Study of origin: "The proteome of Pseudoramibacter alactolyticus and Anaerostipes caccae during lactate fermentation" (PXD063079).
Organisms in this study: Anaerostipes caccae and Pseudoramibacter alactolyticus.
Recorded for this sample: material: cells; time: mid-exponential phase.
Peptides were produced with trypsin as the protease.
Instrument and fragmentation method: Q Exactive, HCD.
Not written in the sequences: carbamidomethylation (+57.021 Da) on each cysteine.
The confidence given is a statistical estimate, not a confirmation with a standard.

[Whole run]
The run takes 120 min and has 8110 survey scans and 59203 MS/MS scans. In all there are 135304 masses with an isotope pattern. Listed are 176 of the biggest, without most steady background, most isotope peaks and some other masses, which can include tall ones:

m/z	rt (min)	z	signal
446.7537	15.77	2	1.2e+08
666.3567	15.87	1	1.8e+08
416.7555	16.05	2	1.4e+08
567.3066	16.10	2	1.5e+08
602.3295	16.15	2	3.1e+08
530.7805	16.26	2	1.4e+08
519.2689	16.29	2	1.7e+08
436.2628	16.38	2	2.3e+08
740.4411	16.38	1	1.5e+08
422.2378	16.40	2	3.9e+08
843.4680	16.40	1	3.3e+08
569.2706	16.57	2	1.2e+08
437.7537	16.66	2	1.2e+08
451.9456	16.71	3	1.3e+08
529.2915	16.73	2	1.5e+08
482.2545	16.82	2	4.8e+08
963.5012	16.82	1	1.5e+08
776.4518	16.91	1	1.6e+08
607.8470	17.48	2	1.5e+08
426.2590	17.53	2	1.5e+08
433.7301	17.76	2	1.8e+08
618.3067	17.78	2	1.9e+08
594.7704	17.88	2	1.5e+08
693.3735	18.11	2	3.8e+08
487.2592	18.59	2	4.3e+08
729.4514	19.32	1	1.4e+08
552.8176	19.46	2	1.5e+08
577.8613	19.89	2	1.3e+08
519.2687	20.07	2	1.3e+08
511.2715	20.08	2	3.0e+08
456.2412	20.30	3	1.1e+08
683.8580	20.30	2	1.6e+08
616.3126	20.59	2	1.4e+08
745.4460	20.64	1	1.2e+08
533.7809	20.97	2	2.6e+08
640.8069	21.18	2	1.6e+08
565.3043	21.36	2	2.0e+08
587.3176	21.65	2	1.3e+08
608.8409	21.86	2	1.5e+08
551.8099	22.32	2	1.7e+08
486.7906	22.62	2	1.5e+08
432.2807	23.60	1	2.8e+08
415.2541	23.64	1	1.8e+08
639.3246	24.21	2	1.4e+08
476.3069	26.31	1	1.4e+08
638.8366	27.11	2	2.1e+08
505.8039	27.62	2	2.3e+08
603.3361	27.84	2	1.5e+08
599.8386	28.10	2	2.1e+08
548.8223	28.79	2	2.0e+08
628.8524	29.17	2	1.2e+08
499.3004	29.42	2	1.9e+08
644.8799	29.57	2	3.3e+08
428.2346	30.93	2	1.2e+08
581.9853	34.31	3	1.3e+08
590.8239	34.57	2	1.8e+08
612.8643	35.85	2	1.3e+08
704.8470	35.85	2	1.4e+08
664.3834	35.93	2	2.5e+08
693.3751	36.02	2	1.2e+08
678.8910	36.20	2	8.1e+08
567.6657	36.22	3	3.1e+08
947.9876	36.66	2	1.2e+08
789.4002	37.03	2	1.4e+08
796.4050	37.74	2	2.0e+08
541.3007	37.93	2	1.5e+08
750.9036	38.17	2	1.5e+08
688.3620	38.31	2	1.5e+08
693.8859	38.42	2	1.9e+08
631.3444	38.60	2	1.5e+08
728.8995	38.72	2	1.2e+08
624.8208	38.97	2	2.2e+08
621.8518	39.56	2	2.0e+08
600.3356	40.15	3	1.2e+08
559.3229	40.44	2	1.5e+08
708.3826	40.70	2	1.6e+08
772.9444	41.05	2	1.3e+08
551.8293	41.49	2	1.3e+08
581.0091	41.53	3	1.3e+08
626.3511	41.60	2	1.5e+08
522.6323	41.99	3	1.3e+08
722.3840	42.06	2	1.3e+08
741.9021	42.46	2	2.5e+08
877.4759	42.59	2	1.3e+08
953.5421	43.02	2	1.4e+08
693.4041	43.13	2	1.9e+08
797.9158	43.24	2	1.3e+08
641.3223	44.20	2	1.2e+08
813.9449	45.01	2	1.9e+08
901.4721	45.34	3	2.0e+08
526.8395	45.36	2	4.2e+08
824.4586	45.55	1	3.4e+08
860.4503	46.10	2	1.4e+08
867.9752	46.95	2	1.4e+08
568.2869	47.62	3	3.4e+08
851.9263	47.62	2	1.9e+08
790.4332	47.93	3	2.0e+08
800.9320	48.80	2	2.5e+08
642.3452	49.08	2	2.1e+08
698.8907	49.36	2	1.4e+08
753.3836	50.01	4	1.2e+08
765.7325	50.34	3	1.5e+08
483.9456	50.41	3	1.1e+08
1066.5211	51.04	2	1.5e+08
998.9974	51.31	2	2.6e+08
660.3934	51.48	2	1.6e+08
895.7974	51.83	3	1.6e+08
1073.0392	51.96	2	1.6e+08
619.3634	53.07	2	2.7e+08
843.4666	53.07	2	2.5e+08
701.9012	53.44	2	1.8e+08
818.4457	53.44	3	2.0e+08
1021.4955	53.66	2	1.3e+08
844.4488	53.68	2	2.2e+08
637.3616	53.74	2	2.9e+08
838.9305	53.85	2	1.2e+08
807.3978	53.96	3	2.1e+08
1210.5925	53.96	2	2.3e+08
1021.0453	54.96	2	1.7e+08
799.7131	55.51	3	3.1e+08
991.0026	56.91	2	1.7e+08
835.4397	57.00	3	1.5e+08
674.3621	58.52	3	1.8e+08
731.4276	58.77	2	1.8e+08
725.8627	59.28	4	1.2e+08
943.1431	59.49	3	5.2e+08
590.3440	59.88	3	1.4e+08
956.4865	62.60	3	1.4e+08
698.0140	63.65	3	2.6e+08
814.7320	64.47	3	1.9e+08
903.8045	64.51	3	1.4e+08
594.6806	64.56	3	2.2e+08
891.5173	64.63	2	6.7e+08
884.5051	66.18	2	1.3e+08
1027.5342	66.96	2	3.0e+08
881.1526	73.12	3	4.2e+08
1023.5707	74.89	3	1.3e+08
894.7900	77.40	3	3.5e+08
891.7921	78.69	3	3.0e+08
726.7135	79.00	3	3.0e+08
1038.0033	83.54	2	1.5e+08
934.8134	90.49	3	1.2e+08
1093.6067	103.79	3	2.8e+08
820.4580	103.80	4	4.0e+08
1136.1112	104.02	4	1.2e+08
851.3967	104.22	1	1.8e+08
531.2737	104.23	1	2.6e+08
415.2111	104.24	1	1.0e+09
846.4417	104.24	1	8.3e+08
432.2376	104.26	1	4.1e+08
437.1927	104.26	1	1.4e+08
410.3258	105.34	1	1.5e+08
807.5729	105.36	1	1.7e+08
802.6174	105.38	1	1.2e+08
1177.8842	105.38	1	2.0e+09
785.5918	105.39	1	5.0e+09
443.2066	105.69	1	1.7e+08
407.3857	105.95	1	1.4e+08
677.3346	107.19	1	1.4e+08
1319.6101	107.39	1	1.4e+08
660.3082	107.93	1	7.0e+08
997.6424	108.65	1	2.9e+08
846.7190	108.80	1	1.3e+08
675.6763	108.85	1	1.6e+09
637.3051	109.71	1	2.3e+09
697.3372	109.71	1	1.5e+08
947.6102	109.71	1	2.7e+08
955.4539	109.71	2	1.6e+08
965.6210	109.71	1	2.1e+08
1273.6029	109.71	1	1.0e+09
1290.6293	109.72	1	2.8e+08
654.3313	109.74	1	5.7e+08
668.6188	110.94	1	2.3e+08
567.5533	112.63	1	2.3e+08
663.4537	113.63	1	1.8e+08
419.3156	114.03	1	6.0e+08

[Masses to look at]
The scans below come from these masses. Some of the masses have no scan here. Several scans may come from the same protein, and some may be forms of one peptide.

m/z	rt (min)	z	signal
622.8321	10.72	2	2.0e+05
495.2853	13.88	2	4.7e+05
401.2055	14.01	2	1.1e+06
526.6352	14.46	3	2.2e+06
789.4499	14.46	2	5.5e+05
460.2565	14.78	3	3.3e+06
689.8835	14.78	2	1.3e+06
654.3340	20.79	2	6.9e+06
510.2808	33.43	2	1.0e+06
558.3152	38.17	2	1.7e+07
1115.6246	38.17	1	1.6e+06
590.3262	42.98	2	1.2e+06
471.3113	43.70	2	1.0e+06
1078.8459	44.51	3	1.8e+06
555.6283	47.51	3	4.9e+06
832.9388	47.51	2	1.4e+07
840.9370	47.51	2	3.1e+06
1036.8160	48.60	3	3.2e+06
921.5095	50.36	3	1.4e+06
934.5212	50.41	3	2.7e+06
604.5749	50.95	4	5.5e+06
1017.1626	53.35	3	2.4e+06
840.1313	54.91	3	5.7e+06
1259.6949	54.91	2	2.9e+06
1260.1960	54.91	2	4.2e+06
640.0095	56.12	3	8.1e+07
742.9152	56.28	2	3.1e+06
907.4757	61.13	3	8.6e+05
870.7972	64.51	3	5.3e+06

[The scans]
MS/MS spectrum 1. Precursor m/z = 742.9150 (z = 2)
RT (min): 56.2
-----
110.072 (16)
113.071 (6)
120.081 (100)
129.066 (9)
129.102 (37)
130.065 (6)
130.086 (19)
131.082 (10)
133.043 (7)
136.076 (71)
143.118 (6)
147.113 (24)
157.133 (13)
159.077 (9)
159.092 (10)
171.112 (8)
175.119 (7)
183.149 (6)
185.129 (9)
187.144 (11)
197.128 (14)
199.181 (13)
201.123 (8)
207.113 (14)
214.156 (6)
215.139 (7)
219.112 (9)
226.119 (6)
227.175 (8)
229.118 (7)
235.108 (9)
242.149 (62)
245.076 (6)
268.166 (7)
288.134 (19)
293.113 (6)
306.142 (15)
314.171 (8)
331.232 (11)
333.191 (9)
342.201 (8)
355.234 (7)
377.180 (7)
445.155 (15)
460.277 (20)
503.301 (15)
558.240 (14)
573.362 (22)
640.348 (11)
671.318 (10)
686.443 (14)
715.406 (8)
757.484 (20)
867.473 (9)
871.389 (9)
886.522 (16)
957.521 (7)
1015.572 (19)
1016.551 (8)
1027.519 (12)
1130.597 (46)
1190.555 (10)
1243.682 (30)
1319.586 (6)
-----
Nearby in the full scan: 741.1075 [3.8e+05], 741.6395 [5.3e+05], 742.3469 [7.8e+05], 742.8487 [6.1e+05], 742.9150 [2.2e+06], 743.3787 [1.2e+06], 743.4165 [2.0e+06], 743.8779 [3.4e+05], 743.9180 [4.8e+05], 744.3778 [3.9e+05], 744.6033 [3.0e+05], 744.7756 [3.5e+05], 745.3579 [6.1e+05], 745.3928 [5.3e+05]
Putative peptide: GAILDEEAIIEALK (almost certain, 99%)
From: 4-phosphoerythronate dehydrogenase (pdxB, E6MIG6)
Matched peaks: b3 at 242.149, y10 at 1130.597, y1-H2O at 129.102, y11 at 1243.682, y1 at 147.113, y5 at 573.362, y7 at 757.484, y4 at 460.277, y1-NH3 at 130.086, y9 at 1015.572, y8 at 886.522, internal DEEA at 445.155, y6 at 686.443, y3 at 331.232, b2 at 129.066, internal EAI at 314.171, internal ILD at 342.201, b4 at 355.234, a3 at 214.156

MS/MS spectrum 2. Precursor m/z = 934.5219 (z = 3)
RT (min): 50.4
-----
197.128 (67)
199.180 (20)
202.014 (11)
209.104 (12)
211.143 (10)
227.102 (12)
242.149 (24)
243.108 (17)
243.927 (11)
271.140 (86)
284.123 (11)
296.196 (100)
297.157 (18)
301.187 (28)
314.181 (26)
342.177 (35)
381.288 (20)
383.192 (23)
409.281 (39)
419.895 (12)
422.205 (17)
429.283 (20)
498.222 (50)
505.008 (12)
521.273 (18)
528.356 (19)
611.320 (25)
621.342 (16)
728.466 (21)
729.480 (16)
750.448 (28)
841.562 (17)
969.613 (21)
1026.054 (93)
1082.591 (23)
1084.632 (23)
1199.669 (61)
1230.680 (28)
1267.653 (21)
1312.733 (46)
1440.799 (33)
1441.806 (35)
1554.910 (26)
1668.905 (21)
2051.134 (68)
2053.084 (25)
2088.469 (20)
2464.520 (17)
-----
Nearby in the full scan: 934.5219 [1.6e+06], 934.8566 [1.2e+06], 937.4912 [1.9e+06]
Putative peptide: VGNAPVVIPEGVDIQIDDQIVTVKGPK with an M+1 precursor (almost certain, 99%)
From: Large ribosomal subunit protein uL6 (rplF, E6MHL1)
Matched peaks: internal PVV at 296.196, y19(2+) at 1026.054, b3 at 271.140, y19 at 2051.134, internal PV at 197.128, y11 at 1199.669, internal PEGVD at 498.222, y12 at 1312.733, internal PVVI at 409.281, b4 at 342.177, y13 iso1 at 1441.806, y13 at 1440.799, b8 at 750.448, y3 at 301.187, a4 at 314.181, internal IQ at 242.149, y20(2+) at 1082.591, internal PEGV at 383.192, y10 at 1084.632, y15 at 1668.905, y7 at 728.466, y9 at 969.613, y4 at 429.283, y5 at 528.356, b6-NH3 at 521.273, y8 at 841.562, internal GNA at 243.108, b5-NH3 at 422.205, internal PE at 227.102, internal PEG at 284.123, internal IP at 211.143

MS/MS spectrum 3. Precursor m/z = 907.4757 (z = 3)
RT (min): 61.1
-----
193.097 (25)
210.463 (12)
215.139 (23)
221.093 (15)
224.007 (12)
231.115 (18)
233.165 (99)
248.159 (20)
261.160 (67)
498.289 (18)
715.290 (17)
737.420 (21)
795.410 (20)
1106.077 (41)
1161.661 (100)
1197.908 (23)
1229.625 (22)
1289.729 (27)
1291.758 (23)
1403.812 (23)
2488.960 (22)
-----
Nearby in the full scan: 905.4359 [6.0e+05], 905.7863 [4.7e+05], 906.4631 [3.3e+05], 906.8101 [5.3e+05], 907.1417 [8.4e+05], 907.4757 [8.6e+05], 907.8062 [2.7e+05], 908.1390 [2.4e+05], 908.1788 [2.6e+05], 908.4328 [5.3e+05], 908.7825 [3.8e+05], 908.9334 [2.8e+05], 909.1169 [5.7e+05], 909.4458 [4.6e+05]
Putative peptide: IFFTAEYDEEALKPLYQIGEITK with an M+2 precursor (about even, 60%)
From: 4-phosphoerythronate dehydrogenase (pdxB, E6MIG6), if the peptide is right
Matched peaks: y10 at 1161.661, a2 at 233.165, b2 at 261.160, y11 at 1289.729, internal IT at 215.139, y21(2+) at 1229.625, y2 at 248.159

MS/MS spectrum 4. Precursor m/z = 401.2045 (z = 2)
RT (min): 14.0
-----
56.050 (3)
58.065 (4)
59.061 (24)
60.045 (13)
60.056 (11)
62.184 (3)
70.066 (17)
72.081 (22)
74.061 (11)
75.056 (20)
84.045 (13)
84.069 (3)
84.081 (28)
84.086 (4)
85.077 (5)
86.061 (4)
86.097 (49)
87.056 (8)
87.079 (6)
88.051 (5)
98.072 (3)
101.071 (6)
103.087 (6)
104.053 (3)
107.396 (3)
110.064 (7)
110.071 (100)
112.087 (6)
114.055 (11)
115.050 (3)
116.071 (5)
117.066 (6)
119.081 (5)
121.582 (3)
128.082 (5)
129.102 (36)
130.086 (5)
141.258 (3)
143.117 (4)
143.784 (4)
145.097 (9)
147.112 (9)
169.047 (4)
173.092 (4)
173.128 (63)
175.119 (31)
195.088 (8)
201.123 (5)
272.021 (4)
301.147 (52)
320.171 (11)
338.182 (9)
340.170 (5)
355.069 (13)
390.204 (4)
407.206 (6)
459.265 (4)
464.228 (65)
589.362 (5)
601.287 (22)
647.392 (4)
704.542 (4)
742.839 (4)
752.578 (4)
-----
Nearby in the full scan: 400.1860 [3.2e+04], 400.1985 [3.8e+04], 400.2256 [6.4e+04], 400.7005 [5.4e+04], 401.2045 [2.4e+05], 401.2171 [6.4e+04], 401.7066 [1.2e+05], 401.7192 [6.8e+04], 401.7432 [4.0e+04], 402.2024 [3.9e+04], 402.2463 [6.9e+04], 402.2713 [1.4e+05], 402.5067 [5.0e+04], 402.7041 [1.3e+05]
Putative peptide: SLHGMTR (highly likely, 85%)
From: Large ribosomal subunit protein uL6 (rplF, E6MHL1)
Matched peaks: imm(H) at 110.071, y4 at 464.228, a2 at 173.128, y5(2+) at 301.147, imm(L/I) at 86.097, y1 at 175.119, y5 at 601.287, a1 at 60.045, imm(T) at 74.061, b3-H2O at 320.171, b3 at 338.182, internal HG at 195.088, y3 at 407.206, imm(R-NH3) at 112.087, b2 at 201.123, imm(M) at 104.053

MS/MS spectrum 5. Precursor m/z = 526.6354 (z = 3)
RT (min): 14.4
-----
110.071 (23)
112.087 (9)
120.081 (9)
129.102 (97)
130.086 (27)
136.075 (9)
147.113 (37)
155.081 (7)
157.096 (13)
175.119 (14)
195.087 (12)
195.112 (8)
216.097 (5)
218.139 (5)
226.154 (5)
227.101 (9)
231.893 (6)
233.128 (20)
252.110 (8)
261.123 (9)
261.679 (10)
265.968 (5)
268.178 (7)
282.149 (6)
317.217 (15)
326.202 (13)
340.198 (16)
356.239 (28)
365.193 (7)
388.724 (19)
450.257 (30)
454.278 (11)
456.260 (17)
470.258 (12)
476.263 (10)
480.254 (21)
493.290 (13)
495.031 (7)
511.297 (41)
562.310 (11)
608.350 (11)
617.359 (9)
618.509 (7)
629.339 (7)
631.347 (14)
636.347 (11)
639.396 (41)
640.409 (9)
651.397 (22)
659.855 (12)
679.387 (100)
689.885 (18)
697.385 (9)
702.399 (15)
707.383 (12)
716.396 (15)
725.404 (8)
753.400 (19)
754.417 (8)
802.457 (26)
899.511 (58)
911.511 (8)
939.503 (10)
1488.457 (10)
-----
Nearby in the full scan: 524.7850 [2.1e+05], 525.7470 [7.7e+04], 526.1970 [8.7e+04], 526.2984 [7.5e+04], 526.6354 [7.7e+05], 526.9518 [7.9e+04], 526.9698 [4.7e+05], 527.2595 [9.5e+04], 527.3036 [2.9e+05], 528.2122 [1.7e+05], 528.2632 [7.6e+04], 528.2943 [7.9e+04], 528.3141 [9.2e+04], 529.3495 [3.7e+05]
Putative peptide: AKRPPEPYKGHGIK (almost certain, 99%)
From: Large ribosomal subunit protein uL6 (rplF, E6MHL1)
Matched peaks: b6 at 679.387, y1-H2O at 129.102, y8 at 899.511, y6 at 639.396, y5 at 511.297, y1 at 147.113, y8(2+) at 450.257, b3 at 356.239, y1-NH3 at 130.086, y7 at 802.457, imm(H) at 110.071, a6 at 651.397, internal RPPE at 480.254, internal PY-CO at 233.128, b7(2+) at 388.724, y12(2+) at 689.885, b6(2+) at 340.198, y3 at 317.217, b13(2+) at 716.396, b11(2+) at 631.347, b12(2+) at 659.855, b13-H2O(2+) at 707.383, internal GH at 195.087, b8(2+) at 470.258, y4 at 454.278, b8 at 939.503, internal PE at 227.101, internal PY at 261.123, imm(Y) at 136.075, imm(R-NH3) at 112.087, internal GHG at 252.110, internal PP at 195.112, a8 at 911.511, internal GHGI at 365.193

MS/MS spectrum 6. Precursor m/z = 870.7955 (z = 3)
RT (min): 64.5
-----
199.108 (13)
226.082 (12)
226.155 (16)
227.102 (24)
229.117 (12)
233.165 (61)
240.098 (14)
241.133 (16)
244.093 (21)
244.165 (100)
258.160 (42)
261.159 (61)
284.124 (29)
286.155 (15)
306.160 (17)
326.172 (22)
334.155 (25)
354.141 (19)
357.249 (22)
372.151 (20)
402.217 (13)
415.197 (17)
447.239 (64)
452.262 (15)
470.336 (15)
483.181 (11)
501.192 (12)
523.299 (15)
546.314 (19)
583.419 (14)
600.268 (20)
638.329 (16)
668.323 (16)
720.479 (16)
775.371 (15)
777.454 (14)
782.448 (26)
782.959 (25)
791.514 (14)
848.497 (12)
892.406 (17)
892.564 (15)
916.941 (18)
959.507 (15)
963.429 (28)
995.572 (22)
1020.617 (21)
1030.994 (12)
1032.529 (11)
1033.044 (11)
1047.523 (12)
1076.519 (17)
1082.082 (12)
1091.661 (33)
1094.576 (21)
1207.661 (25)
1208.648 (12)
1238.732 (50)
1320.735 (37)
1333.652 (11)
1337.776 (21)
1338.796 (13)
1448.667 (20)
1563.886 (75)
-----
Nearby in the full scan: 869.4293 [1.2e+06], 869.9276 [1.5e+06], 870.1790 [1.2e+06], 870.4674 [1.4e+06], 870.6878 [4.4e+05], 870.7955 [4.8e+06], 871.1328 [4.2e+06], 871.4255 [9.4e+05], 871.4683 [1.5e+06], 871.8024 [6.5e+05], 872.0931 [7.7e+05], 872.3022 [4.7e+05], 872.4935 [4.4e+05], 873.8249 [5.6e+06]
Putative peptide: IFWVEQNEPEVFAQTAHILLPK with an M+1 precursor (highly likely, 85%)
From: Xylulose kinase (xylB, E6MJL9)
Matched peaks: y2 at 244.165, y14 at 1563.886, b3 at 447.239, b2 at 261.159, a2 at 233.165, y11 at 1238.732, internal WV-CO at 258.160, y10 at 1091.661, y14(2+) at 782.448, internal FW at 334.155, internal EP at 227.102, y3 at 357.249, internal PEV at 326.172, internal NE at 244.093, y12 at 1337.776, y9 at 1020.617, internal EQN at 372.151, internal EQN-H2O at 354.141, b4 at 546.314, internal FW-CO at 306.160, internal WVE at 415.197, y6 at 720.479, y2-H2O at 226.155, y8 at 892.564, internal WV at 286.155, y4 at 470.336, y17-NH3(2+) at 959.507, y7 at 791.514, y5 at 583.419, internal EP-CO at 199.108, internal VE at 229.117, internal NE-H2O at 226.082, internal EQNE at 501.192, y19(2+) at 1082.082, y18(2+) at 1032.529

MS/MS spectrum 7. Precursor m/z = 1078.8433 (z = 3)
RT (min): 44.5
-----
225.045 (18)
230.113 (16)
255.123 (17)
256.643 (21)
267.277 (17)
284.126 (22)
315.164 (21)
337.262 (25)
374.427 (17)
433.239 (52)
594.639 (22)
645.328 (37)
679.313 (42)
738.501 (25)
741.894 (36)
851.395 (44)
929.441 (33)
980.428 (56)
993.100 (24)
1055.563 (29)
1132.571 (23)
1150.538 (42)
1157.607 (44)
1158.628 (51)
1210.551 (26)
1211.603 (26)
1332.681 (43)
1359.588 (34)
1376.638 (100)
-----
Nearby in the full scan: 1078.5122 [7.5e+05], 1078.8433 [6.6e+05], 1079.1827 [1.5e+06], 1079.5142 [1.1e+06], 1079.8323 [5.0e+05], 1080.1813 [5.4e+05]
Putative peptide: KLIMNLGYSHPVEMEDPEGIETAMDGQTK with an M+1 precursor (highly likely, 90%)
From: Large ribosomal subunit protein uL6 (rplF, E6MHL1)
Matched peaks: y13 at 1376.638, y9 at 980.428, y4 at 433.239, b10 at 1157.607, y8 at 851.395, y11 at 1150.538, y6 at 679.313, b13(2+) at 741.894, y13-NH3 at 1359.588, b16(2+) at 929.441, b3-H2O at 337.262, internal PEG at 284.126, internal QT at 230.113

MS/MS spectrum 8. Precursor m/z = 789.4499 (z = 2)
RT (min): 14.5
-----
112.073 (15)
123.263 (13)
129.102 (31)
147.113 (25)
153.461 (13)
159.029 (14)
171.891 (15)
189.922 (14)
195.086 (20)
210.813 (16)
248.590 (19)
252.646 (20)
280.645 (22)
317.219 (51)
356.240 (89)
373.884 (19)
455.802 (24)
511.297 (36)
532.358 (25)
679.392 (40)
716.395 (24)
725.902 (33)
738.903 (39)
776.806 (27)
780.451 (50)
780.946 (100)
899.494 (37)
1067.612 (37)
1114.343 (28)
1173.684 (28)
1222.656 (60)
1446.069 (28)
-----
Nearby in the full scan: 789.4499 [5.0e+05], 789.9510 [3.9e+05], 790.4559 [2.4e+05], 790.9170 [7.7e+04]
The same neutral mass as scan 5, at another charge and at about the same time. The peaks in common include that scan's b3, b6, b13(2+), y1, y3 and y5.
Putative peptide: AKRPPEPYKGHGIK (highly likely, 90%)
From: Large ribosomal subunit protein uL6 (rplF, E6MHL1)
Matched peaks: precursor-NH3(2+) at 780.946, b3 at 356.240, y11 at 1222.656, y3 at 317.219, precursor-H2O(2+) at 780.451, b6 at 679.392, b9 at 1067.612, y5 at 511.297, y1-H2O at 129.102, y1 at 147.113, b13(2+) at 716.395, internal GH at 195.086

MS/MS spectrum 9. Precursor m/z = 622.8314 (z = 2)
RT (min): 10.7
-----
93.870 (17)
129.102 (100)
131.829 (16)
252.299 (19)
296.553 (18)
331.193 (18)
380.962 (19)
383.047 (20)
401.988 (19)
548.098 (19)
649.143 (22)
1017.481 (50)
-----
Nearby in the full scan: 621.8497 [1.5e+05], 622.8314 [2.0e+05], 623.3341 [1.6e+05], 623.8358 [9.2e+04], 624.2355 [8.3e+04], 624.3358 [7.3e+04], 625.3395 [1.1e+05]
Putative peptide: KVMNEAHLFR (about even, 60%)
From: DNA metabolism protein (ANACAC_02687, B0MGH4, Anaerostipes caccae), if the peptide is right
Matched peaks: y8 at 1017.481

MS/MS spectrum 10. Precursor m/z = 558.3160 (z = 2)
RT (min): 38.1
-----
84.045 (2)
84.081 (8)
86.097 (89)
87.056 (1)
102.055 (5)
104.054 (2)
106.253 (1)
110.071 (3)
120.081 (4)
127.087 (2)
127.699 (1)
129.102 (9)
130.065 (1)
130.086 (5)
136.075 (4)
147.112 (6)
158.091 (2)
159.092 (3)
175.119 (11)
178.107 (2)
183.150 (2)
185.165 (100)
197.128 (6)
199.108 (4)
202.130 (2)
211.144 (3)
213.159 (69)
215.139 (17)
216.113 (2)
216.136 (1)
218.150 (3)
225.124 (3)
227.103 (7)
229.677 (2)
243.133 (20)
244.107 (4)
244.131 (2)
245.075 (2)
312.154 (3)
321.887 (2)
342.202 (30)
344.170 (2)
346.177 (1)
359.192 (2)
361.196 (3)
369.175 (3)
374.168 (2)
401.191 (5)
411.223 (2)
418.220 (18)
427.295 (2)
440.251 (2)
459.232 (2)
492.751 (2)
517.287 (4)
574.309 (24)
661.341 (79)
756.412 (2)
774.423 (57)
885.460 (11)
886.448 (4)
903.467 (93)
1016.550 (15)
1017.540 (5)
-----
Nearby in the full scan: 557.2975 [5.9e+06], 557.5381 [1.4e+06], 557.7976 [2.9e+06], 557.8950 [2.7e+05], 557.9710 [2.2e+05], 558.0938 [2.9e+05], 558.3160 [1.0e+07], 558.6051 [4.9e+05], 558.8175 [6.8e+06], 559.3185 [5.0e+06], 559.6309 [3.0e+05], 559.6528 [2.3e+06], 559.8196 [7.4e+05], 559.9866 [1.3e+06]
Putative peptide: VLEISGVGWR (almost certain, 99%)
From: Large ribosomal subunit protein uL6 (rplF, E6MHL1)
Matched peaks: a2 at 185.165, y8 at 903.467, imm(L/I) at 86.097, y6 at 661.341, b2 at 213.159, y7 at 774.423, b3 at 342.202, y5 at 574.309, internal LE at 243.133, y3 at 418.220, internal LE-CO at 215.139, y9 at 1016.550, y1 at 175.119, y8-H2O at 885.460, imm(E) at 102.055, y3-NH3 at 401.191, internal GW at 244.107, y4 at 517.287, y8-NH3 at 886.448, imm(W) at 159.092, internal LE-H2O at 225.124, y2 at 361.196, imm(E-H2O) at 84.045, y1-NH3 at 158.091, y2-NH3 at 344.170, y7-H2O at 756.412, internal GW-CO at 216.113

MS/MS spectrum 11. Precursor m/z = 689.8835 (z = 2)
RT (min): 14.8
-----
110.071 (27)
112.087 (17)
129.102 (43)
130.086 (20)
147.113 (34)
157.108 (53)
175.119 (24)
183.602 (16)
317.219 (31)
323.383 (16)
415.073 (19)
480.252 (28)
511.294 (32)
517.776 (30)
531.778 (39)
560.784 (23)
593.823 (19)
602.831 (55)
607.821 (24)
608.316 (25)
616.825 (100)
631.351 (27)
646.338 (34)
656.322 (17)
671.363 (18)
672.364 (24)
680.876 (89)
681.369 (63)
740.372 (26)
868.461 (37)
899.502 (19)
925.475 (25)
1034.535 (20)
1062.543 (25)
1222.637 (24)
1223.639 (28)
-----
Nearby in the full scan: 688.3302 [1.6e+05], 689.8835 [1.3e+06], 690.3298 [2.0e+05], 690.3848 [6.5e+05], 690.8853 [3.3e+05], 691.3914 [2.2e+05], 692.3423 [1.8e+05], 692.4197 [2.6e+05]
Compared with scan 5, the neutral mass is about 199.13 Da lighter. The peaks in common include that scan's y1, y3, y5 and y8. Shifted by that mass, divided by the ion's charge: that scan's b6 to 480.252 (b4 here), b8 to 740.372 (b6 here), b11(2+) to 531.778 (b9(2+) here), b13(2+) to 616.825 (b11(2+) here).
Putative peptide: RPPEPYKGHGIK (almost certain, 99%)
From: Large ribosomal subunit protein uL6 (rplF, E6MHL1)
Matched peaks: b11(2+) at 616.825, precursor-H2O(2+) at 680.876, precursor-NH3(2+) at 681.369, y11-H2O(2+) at 602.831, y1-H2O at 129.102, b9(2+) at 531.778, b7 at 868.461, y1 at 147.113, y5 at 511.294, y3 at 317.219, y11 iso1 at 1223.639, b4 at 480.252, imm(H) at 110.071, b6 at 740.372, b9 at 1062.543, b11-NH3(2+) at 608.316, b8 at 925.475, y11 at 1222.637, b11-H2O(2+) at 607.821, y1-NH3 at 130.086, y8 at 899.502, imm(R-NH3) at 112.087

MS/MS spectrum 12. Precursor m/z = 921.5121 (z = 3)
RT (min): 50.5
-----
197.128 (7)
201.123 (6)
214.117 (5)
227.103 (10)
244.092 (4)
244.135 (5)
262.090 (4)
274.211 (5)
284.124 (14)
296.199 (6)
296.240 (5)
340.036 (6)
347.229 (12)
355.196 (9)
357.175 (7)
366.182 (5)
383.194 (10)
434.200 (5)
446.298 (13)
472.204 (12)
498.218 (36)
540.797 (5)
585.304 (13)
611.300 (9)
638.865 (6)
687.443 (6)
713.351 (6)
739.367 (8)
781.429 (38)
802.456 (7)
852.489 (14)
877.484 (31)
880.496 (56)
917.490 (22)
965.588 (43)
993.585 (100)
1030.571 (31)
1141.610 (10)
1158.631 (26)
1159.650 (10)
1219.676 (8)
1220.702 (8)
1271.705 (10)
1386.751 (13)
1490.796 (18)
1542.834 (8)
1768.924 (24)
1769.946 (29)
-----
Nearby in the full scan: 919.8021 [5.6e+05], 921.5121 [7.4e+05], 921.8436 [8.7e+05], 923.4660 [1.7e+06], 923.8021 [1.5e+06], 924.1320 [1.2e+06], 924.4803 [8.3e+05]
Putative peptide: SRVGNAPVVIPEGVDIQIDDQIVTVK with an M+1 precursor (almost certain, 99%)
From: Large ribosomal subunit protein uL6 (rplF, E6MHL1)
Matched peaks: b10 at 993.585, b9 at 880.496, a10 at 965.588, b8 at 781.429, internal PEGVD at 498.218, y9 at 1030.571, y10 at 1158.631, y16 at 1768.924, y8 at 917.490, b15 at 1490.796, internal PEG at 284.124, y4 at 446.298, b6 at 585.304, y12 at 1386.751, y3 at 347.229, internal QIDD at 472.204, y10-NH3 at 1141.610, internal PE at 227.103, y11 at 1271.705, internal PEGV at 383.194, internal PEGVDI at 611.300, b12 at 1219.676, y14 at 1542.834, y7 at 802.456, internal PV at 197.128, internal DIQ at 357.175, internal PVV at 296.199, internal VT at 201.123, y6 at 687.443, b13(2+) at 638.865, internal DQ at 244.092

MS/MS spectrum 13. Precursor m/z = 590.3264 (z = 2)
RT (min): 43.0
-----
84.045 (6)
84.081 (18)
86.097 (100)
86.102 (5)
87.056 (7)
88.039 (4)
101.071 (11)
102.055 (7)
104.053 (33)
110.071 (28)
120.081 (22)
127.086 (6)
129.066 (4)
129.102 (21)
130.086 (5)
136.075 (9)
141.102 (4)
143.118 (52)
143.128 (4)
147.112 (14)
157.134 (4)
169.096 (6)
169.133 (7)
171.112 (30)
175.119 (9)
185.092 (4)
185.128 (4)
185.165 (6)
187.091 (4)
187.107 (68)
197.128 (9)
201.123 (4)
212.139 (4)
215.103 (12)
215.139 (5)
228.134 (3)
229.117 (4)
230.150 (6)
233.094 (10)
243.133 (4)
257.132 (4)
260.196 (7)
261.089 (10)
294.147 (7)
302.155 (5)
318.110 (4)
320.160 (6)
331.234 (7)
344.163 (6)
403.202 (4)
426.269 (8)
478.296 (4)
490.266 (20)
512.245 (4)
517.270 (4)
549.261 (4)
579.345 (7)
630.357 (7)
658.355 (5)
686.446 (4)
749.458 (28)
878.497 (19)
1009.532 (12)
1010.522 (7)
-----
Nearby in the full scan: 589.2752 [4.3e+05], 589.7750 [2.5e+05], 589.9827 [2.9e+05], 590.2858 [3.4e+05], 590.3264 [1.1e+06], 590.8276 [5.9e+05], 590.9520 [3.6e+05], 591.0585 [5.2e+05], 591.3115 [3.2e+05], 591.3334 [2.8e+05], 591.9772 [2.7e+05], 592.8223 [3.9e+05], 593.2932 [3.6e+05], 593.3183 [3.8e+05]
Putative peptide: AVMEGITFALK (almost certain, 99%)
From: Xylulose kinase (xylB, E6MJL9)
Matched peaks: imm(L/I) at 86.097, a2 at 143.118, imm(M) at 104.053, b2 at 171.112, y7 at 749.458, imm(F) at 120.081, y1-H2O at 129.102, y8 at 878.497, imm(K-NH3) at 84.081, y1 at 147.112, y9 at 1009.532, internal ME at 261.089, internal ME-CO at 233.094, internal IT-H2O at 197.128, y5 at 579.345, imm(E) at 102.055, y3 at 331.234, y2 at 260.196, internal TFA at 320.160, imm(E-H2O) at 84.045, b3 at 302.155, y1-NH3 at 130.086, internal IT at 215.139, internal AL at 185.128, y4 at 478.296, internal AL-CO at 157.134, internal MEG at 318.110

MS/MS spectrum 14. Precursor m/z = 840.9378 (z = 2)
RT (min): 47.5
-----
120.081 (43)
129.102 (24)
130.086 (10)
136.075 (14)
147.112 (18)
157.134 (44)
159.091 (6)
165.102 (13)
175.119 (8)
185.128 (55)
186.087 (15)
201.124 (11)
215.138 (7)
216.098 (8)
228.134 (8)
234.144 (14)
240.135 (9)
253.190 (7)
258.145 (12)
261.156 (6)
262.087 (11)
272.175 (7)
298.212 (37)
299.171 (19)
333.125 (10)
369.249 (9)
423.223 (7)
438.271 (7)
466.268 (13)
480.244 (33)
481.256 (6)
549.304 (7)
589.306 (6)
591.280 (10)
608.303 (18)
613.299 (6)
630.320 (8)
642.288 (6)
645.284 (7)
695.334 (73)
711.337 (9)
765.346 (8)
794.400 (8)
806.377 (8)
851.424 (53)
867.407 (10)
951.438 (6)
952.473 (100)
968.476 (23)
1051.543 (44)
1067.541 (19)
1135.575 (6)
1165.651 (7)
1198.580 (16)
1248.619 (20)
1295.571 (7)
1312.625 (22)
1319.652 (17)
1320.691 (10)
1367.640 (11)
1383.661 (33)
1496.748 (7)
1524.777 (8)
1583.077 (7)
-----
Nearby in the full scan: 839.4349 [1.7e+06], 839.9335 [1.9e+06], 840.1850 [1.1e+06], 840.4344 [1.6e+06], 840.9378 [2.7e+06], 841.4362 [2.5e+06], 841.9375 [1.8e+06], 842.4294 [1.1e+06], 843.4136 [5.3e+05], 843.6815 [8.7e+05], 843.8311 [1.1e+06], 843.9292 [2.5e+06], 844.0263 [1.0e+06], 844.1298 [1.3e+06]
Putative peptide: ALIANM(ox)VTGVSQGFEK (almost certain, 99%)
From: Large ribosomal subunit protein uL6 (rplF, E6MHL1)
Matched peaks: y9 at 952.473, y6 at 695.334, b2 at 185.128, y8 at 851.424, a2 at 157.134, y10 at 1051.543, imm(F) at 120.081, b3 at 298.212, y4 at 480.244, y13 at 1383.661, y1-H2O at 129.102, y12 at 1312.625, y12-CH4SO at 1248.619, internal IAN at 299.171, y1 at 147.112, y5 at 608.303, y13-CH4SO at 1319.652, y11 at 1198.580, internal AN at 186.087, b5-NH3 at 466.268, y2-H2O at 258.145, internal NM(ox) at 262.087, internal VT at 201.124, y1-NH3 at 130.086, internal ANM(ox) at 333.125, y5-NH3 at 591.280, b4 at 369.249, y7 at 794.400, internal SQ at 216.098, b6 at 630.320, y14 at 1496.748, y3 at 423.223, b6-NH3 at 613.299

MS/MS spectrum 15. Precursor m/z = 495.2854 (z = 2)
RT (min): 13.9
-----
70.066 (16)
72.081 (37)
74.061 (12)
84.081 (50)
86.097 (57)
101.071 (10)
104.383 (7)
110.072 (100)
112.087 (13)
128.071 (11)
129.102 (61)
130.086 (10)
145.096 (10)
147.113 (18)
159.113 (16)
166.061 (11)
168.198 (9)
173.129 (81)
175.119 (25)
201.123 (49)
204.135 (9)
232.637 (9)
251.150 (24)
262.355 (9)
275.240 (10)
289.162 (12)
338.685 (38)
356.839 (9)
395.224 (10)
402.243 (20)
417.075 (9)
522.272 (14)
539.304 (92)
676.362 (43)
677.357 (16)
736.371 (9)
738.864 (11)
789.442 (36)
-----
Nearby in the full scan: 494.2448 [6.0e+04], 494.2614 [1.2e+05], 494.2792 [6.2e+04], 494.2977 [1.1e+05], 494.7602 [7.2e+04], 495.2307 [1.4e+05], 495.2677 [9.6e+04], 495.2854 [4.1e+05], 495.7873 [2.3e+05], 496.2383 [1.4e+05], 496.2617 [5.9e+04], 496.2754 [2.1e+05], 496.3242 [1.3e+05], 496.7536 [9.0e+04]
Putative peptide: TVIHHINR (almost certain, 99%)
From: Acetolactate synthase (ilvB, E6MG96)
Matched peaks: imm(H) at 110.072, y4 at 539.304, a2 at 173.129, imm(L/I) at 86.097, b2 at 201.123, y5 at 676.362, y5(2+) at 338.685, imm(V) at 72.081, y6 at 789.442, y1 at 175.119, internal IH at 251.150, y3 at 402.243, y4-NH3 at 522.272, imm(R-NH3) at 112.087, y2 at 289.162, a1 at 74.061, y6(2+) at 395.224

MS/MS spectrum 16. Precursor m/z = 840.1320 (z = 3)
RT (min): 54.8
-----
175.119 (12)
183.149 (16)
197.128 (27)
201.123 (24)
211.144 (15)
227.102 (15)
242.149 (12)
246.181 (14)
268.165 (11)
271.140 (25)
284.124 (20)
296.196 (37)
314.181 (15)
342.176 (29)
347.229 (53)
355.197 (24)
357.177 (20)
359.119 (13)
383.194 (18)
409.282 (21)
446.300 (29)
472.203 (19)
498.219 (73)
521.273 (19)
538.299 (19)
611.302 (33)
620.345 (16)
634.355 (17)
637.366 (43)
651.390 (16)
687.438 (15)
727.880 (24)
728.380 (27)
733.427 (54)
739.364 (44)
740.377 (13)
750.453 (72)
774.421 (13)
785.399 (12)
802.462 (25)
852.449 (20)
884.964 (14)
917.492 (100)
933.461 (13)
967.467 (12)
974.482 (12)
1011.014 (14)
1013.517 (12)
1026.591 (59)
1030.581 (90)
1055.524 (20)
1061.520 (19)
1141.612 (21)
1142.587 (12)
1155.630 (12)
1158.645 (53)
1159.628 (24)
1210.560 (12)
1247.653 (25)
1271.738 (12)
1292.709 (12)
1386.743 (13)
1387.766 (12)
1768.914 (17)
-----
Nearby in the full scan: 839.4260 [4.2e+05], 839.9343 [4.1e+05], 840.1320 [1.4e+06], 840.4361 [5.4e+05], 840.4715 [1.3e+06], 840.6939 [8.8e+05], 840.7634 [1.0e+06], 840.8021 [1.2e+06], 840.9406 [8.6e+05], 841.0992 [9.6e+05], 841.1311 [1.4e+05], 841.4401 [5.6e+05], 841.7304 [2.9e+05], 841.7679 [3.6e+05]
Putative peptide: VGNAPVVIPEGVDIQIDDQIVTVK (almost certain, 99%)
From: Large ribosomal subunit protein uL6 (rplF, E6MHL1)
Matched peaks: y8 at 917.492, y9 at 1030.581, internal PEGVD at 498.219, b8 at 750.453, b8-NH3 at 733.427, y10 at 1158.645, y3 at 347.229, b7 at 637.366, internal PVV at 296.196, internal PEGVDI at 611.302, b4 at 342.176, y4 at 446.300, internal PV at 197.128, b13 at 1247.653, y7 at 802.462, b3 at 271.140, internal VT at 201.123, y10-NH3 at 1141.612, internal PVVI at 409.282, internal PEG at 284.124, internal DIQ at 357.177, b6 at 538.299, internal QIDD at 472.203, b6-NH3 at 521.273, internal PEGV at 383.194, y16 at 1768.914, b7-NH3 at 620.345, internal IP-CO at 183.149, y6 at 687.438, internal PE at 227.102, internal IP at 211.144, a4 at 314.181, y16(2+) at 884.964, y2 at 246.181, y12 at 1386.743, internal DDQ at 359.119, y11 at 1271.738, internal IQ at 242.149, internal APV at 268.165

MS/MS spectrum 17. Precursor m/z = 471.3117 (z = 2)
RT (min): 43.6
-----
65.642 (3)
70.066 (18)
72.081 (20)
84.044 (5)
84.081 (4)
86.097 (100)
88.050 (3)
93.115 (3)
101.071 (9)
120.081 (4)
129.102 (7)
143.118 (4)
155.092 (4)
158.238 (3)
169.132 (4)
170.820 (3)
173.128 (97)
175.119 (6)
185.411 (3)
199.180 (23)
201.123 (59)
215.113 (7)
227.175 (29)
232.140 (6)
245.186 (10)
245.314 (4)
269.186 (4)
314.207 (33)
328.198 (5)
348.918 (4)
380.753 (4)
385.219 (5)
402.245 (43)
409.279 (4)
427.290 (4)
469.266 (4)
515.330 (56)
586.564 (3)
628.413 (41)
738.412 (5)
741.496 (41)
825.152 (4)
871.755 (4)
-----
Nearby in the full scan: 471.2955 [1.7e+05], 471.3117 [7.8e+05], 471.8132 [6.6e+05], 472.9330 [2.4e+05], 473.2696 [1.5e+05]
Putative peptide: SILLIGLGR (almost certain, 99%)
From: TrkA N-terminal domain protein (HMP0721_1818, E6MII3)
Matched peaks: imm(L/I) at 86.097, a2 at 173.128, b2 at 201.123, y5 at 515.330, y4 at 402.245, y7 at 741.496, y6 at 628.413, b3 at 314.207, internal IL at 227.175, internal IL-CO at 199.180, y2-NH3 at 215.113, y2 at 232.140, y1 at 175.119, y4-NH3 at 385.219, y3-NH3 at 328.198, b4 at 427.290, b4-H2O at 409.279

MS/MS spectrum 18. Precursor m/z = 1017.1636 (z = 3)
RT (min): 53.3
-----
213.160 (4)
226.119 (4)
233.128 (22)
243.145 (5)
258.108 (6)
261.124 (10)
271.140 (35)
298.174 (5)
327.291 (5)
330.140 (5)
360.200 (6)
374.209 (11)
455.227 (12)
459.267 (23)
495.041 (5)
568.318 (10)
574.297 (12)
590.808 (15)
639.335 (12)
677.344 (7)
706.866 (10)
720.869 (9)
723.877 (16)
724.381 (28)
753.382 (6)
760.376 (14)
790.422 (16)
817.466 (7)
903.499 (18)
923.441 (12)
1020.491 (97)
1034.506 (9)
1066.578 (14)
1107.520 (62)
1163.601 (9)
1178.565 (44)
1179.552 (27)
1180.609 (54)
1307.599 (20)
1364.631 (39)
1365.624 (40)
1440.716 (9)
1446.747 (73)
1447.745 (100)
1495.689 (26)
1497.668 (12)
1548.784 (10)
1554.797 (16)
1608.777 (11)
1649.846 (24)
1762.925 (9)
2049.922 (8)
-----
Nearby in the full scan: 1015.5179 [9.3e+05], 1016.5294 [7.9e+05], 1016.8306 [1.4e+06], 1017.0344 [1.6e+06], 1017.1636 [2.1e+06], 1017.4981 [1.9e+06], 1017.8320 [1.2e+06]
Putative peptide: SPIGANHLIYNPYLMGEASPYWDVNAR with an M+1 precursor (almost certain, 99%)
From: Xylulose kinase (xylB, E6MJL9)
Matched peaks: y8 at 1020.491, y9 at 1107.520, b11 at 1180.609, y10 at 1178.565, y12 iso1 at 1365.624, y12 at 1364.631, y13 at 1495.689, y4 at 459.267, internal PY-CO at 233.128, y11 at 1307.599, b9 at 903.499, b8 at 790.422, b11(2+) at 590.808, y6 at 760.376, b10 at 1066.578, y7 at 923.441, b12(2+) at 639.335, y5 at 574.297, internal PYL at 374.209, y14 at 1608.777, internal PY at 261.124, b13(2+) at 720.869, b11-NH3 at 1163.601, b13 at 1440.716, b7 at 677.344, internal GEA at 258.108, y3 at 360.200, b3 at 298.174

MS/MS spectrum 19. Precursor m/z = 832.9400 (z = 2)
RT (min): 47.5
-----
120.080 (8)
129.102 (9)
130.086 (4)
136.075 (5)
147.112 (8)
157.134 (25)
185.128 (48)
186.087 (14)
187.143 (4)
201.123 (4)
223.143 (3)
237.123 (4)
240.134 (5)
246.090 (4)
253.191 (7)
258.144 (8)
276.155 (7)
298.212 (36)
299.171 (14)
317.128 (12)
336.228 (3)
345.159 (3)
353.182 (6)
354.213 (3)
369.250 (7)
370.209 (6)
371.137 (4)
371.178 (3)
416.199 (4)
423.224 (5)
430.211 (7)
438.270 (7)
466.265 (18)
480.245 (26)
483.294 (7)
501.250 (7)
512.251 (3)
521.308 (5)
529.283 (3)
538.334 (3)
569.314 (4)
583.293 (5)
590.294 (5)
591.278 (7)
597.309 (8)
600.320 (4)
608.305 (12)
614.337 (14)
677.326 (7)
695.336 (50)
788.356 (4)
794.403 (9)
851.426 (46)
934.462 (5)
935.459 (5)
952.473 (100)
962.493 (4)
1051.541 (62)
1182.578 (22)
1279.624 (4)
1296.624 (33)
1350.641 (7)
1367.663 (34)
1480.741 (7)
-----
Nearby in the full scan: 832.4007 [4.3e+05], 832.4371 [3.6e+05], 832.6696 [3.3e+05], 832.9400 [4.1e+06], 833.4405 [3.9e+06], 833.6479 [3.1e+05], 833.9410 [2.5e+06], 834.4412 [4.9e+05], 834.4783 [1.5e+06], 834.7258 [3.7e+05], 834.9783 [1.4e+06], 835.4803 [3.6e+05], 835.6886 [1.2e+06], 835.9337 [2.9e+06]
Relative to scan 14, the neutral mass is about 16.00 Da lighter. Recurring here: that scan's y3, y4, y5, y6, y7, y8, y9 and y10. Moved by the same mass: that scan's b6 to 614.337, y11 to 1182.578, y12 to 1296.624, y13 to 1367.663, y14 to 1480.741.
Putative peptide: ALIANMVTGVSQGFEK (almost certain, 99%)
From: Large ribosomal subunit protein uL6 (rplF, E6MHL1)
Matched peaks: y9 at 952.473, y10 at 1051.541, y6 at 695.336, b2 at 185.128, y8 at 851.426, b3 at 298.212, y13 at 1367.663, y12 at 1296.624, y4 at 480.245, a2 at 157.134, y11 at 1182.578, b5-NH3 at 466.265, internal IAN at 299.171, b6 at 614.337, internal AN at 186.087, y5 at 608.305, internal ANM at 317.128, y1-H2O at 129.102, y7 at 794.403, y2-H2O at 258.144, y1 at 147.112, imm(F) at 120.080, b6-NH3 at 597.309, y2 at 276.155, internal IANM at 430.211, y13-NH3 at 1350.641, y5-NH3 at 591.278, y6-H2O at 677.326, b5 at 483.294, b4 at 369.250, y14 at 1480.741, y9-H2O iso1 at 935.459, y9-H2O at 934.462, y3 at 423.224, y5-H2O at 590.294, internal NM at 246.090, internal ANMV at 416.199, internal VT at 201.123, y1-NH3 at 130.086, internal NMV at 345.159

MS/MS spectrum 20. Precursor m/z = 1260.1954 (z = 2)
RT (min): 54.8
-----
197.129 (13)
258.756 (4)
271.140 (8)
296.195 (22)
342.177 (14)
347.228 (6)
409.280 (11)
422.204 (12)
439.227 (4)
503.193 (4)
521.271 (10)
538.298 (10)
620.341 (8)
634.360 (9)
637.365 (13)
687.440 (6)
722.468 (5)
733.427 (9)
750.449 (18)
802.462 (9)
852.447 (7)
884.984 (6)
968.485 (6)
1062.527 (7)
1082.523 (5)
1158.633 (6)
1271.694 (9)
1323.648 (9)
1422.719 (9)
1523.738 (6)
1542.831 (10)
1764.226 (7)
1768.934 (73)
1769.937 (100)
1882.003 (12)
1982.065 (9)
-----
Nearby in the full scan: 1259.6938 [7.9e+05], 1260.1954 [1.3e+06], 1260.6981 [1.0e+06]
Putative peptide: VGNAPVVIPEGVDIQIDDQIVTVK with an M+1 precursor (highly likely, 90%)
From: Large ribosomal subunit protein uL6 (rplF, E6MHL1)
Matched peaks: y16 iso1 at 1769.937, y16 at 1768.934, internal PVV at 296.195, b8 at 750.449, b4 at 342.177, b7 at 637.365, internal PV at 197.129, b5-NH3 at 422.204, y17 at 1882.003, internal PVVI at 409.280, b6-NH3 at 521.271, y14 at 1542.831, b6 at 538.298, b8-NH3 at 733.427, y7 at 802.462, b3 at 271.140, b7-NH3 at 620.341, y6 at 687.440, y3 at 347.228, y10 at 1158.633, b5 at 439.227

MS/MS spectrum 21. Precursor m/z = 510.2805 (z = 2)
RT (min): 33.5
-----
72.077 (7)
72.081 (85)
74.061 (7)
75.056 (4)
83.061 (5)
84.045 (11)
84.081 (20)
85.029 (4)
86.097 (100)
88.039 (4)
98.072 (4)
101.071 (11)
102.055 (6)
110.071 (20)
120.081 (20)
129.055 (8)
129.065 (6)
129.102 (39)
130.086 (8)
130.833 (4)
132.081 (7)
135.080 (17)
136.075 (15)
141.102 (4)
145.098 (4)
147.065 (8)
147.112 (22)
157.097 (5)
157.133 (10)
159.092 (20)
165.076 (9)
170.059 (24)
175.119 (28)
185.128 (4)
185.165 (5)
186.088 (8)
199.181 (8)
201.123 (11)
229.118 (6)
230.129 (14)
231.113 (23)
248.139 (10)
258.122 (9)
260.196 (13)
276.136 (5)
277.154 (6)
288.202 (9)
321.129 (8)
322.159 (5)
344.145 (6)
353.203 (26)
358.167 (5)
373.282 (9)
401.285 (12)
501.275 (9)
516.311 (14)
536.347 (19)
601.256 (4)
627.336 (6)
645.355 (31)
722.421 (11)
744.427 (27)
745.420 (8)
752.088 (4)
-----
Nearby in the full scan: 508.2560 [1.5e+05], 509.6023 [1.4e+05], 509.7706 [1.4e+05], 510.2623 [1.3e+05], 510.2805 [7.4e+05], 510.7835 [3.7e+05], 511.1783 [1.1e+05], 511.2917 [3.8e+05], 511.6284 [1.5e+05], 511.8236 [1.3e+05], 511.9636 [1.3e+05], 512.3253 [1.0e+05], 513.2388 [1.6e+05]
Putative peptide: QFVEDIIR (almost certain, 99%)
From: 4-phosphoerythronate dehydrogenase (pdxB, E6MIG6)
Matched peaks: imm(L/I) at 86.097, imm(V) at 72.081, y5 at 645.355, y1 at 175.119, y6 at 744.427, imm(F) at 120.081, y4 at 516.311, y3 at 401.285, internal VE-CO at 201.123, imm(E-H2O) at 84.045, a1 at 101.071, a2 at 248.139, b2-H2O at 258.122, y2 at 288.202, precursor-H2O(2+) at 501.275, internal VE at 229.118, imm(E) at 102.055, internal VED at 344.145, y5-H2O at 627.336, b2 at 276.136, imm(D) at 88.039, b5-H2O at 601.256

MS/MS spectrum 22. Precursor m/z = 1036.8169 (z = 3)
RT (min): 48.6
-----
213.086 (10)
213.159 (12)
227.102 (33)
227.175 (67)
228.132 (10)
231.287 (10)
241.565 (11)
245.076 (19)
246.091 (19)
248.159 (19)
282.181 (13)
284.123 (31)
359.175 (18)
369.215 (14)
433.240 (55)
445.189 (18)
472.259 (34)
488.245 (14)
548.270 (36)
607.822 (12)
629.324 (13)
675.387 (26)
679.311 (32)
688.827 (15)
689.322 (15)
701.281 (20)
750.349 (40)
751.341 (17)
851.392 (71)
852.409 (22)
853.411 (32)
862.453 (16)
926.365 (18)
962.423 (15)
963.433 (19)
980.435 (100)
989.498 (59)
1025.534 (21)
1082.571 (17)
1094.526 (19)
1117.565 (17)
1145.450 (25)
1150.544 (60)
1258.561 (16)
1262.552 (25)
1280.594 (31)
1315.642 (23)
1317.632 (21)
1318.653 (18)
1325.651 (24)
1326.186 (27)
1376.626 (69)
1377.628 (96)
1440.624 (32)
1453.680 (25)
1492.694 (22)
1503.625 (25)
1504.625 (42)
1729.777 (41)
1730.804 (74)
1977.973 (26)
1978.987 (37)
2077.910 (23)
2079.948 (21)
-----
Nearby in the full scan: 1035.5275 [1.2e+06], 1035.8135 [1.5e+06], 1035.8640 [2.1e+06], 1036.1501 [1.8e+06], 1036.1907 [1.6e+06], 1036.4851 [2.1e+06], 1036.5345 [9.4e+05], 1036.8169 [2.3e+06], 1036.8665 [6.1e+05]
Putative peptide: LIMNLGYSHPVEMEDPEGIETAMDGQTK with an M+3 precursor (highly likely, 90%)
From: Large ribosomal subunit protein uL6 (rplF, E6MHL1)
Matched peaks: y9 at 980.435, y13 iso1 at 1377.628, y8 at 851.392, y13 at 1376.626, b2 at 227.175, y11 at 1150.544, y4 at 433.240, b15 at 1729.777, y7 at 750.349, y5 at 548.270, b4 at 472.259, y6 at 679.311, internal PEG at 284.123, y12-NH3 at 1262.552, internal PVEMED at 701.281, y9-H2O iso1 at 963.433, y2 at 248.159, internal IMN at 359.175, y9-H2O at 962.423, y13(2+) iso1 at 689.322, y13(2+) at 688.827

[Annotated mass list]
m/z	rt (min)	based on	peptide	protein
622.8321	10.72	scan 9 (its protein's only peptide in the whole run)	KVMNEAHLFR (uncertain)	DNA metabolism protein (B0MGH4), if the peptide is right (rests on one peptide)
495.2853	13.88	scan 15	TVIHHINR	ilvB
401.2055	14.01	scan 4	SLHGMTR	rplF
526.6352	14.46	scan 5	AKRPPEPYKGHGIK	rplF
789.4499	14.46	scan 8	AKRPPEPYKGHGIK	rplF
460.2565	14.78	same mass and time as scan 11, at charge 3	RPPEPYKGHGIK	rplF
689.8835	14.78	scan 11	RPPEPYKGHGIK	rplF
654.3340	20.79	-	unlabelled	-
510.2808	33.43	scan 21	QFVEDIIR	pdxB
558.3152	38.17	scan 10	VLEISGVGWR	rplF
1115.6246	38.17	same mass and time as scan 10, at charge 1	VLEISGVGWR	rplF
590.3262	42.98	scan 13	AVMEGITFALK	xylB
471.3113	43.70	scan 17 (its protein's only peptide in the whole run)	SILLIGLGR	TrkA N-terminal domain protein (E6MII3) (rests on one peptide)
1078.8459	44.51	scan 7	KLIMNLGYSHPVEMEDPEGIETAMDGQTK with an M+1 precursor	rplF
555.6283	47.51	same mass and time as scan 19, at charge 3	ALIANMVTGVSQGFEK	rplF
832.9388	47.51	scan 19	ALIANMVTGVSQGFEK	rplF
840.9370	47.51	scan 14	ALIANM(ox)VTGVSQGFEK	rplF
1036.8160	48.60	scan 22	LIMNLGYSHPVEMEDPEGIETAMDGQTK with an M+3 precursor	rplF
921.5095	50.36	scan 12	SRVGNAPVVIPEGVDIQIDDQIVTVK with an M+1 precursor	rplF
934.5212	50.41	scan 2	VGNAPVVIPEGVDIQIDDQIVTVKGPK with an M+1 precursor	rplF
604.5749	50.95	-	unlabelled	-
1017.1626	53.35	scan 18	SPIGANHLIYNPYLMGEASPYWDVNAR with an M+1 precursor	xylB
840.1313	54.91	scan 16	VGNAPVVIPEGVDIQIDDQIVTVK	rplF
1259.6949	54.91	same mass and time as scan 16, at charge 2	VGNAPVVIPEGVDIQIDDQIVTVK	rplF
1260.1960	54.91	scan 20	VGNAPVVIPEGVDIQIDDQIVTVK with an M+1 precursor	rplF
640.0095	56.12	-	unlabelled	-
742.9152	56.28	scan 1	GAILDEEAIIEALK	pdxB
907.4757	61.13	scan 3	IFFTAEYDEEALKPLYQIGEITK with an M+2 precursor (uncertain)	pdxB, if the peptide is right
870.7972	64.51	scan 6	IFWVEQNEPEVFAQTAHILLPK with an M+1 precursor	xylB

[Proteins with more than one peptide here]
- Scans 1 and 21: 2 peptides of 4-phosphoerythronate dehydrogenase (pdxB, E6MIG6). These scans cover residues 263-276 and 326-333 of its 346 residues. Scan 3 may belong here too.
- Scans 2, 4, 5, 7, 8, 10, 11, 12, 14, 16, 19, 20 and 22: 10 peptides of Large ribosomal subunit protein uL6 (rplF, E6MHL1). These scans cover residues 2-30, 63-95, 102-130 and 150-163 of its 177 residues.
- Scans 6, 13 and 18: 3 peptides of Xylulose kinase (xylB, E6MJL9). These scans cover residues 159-180, 350-376 and 394-404 of its 524 residues.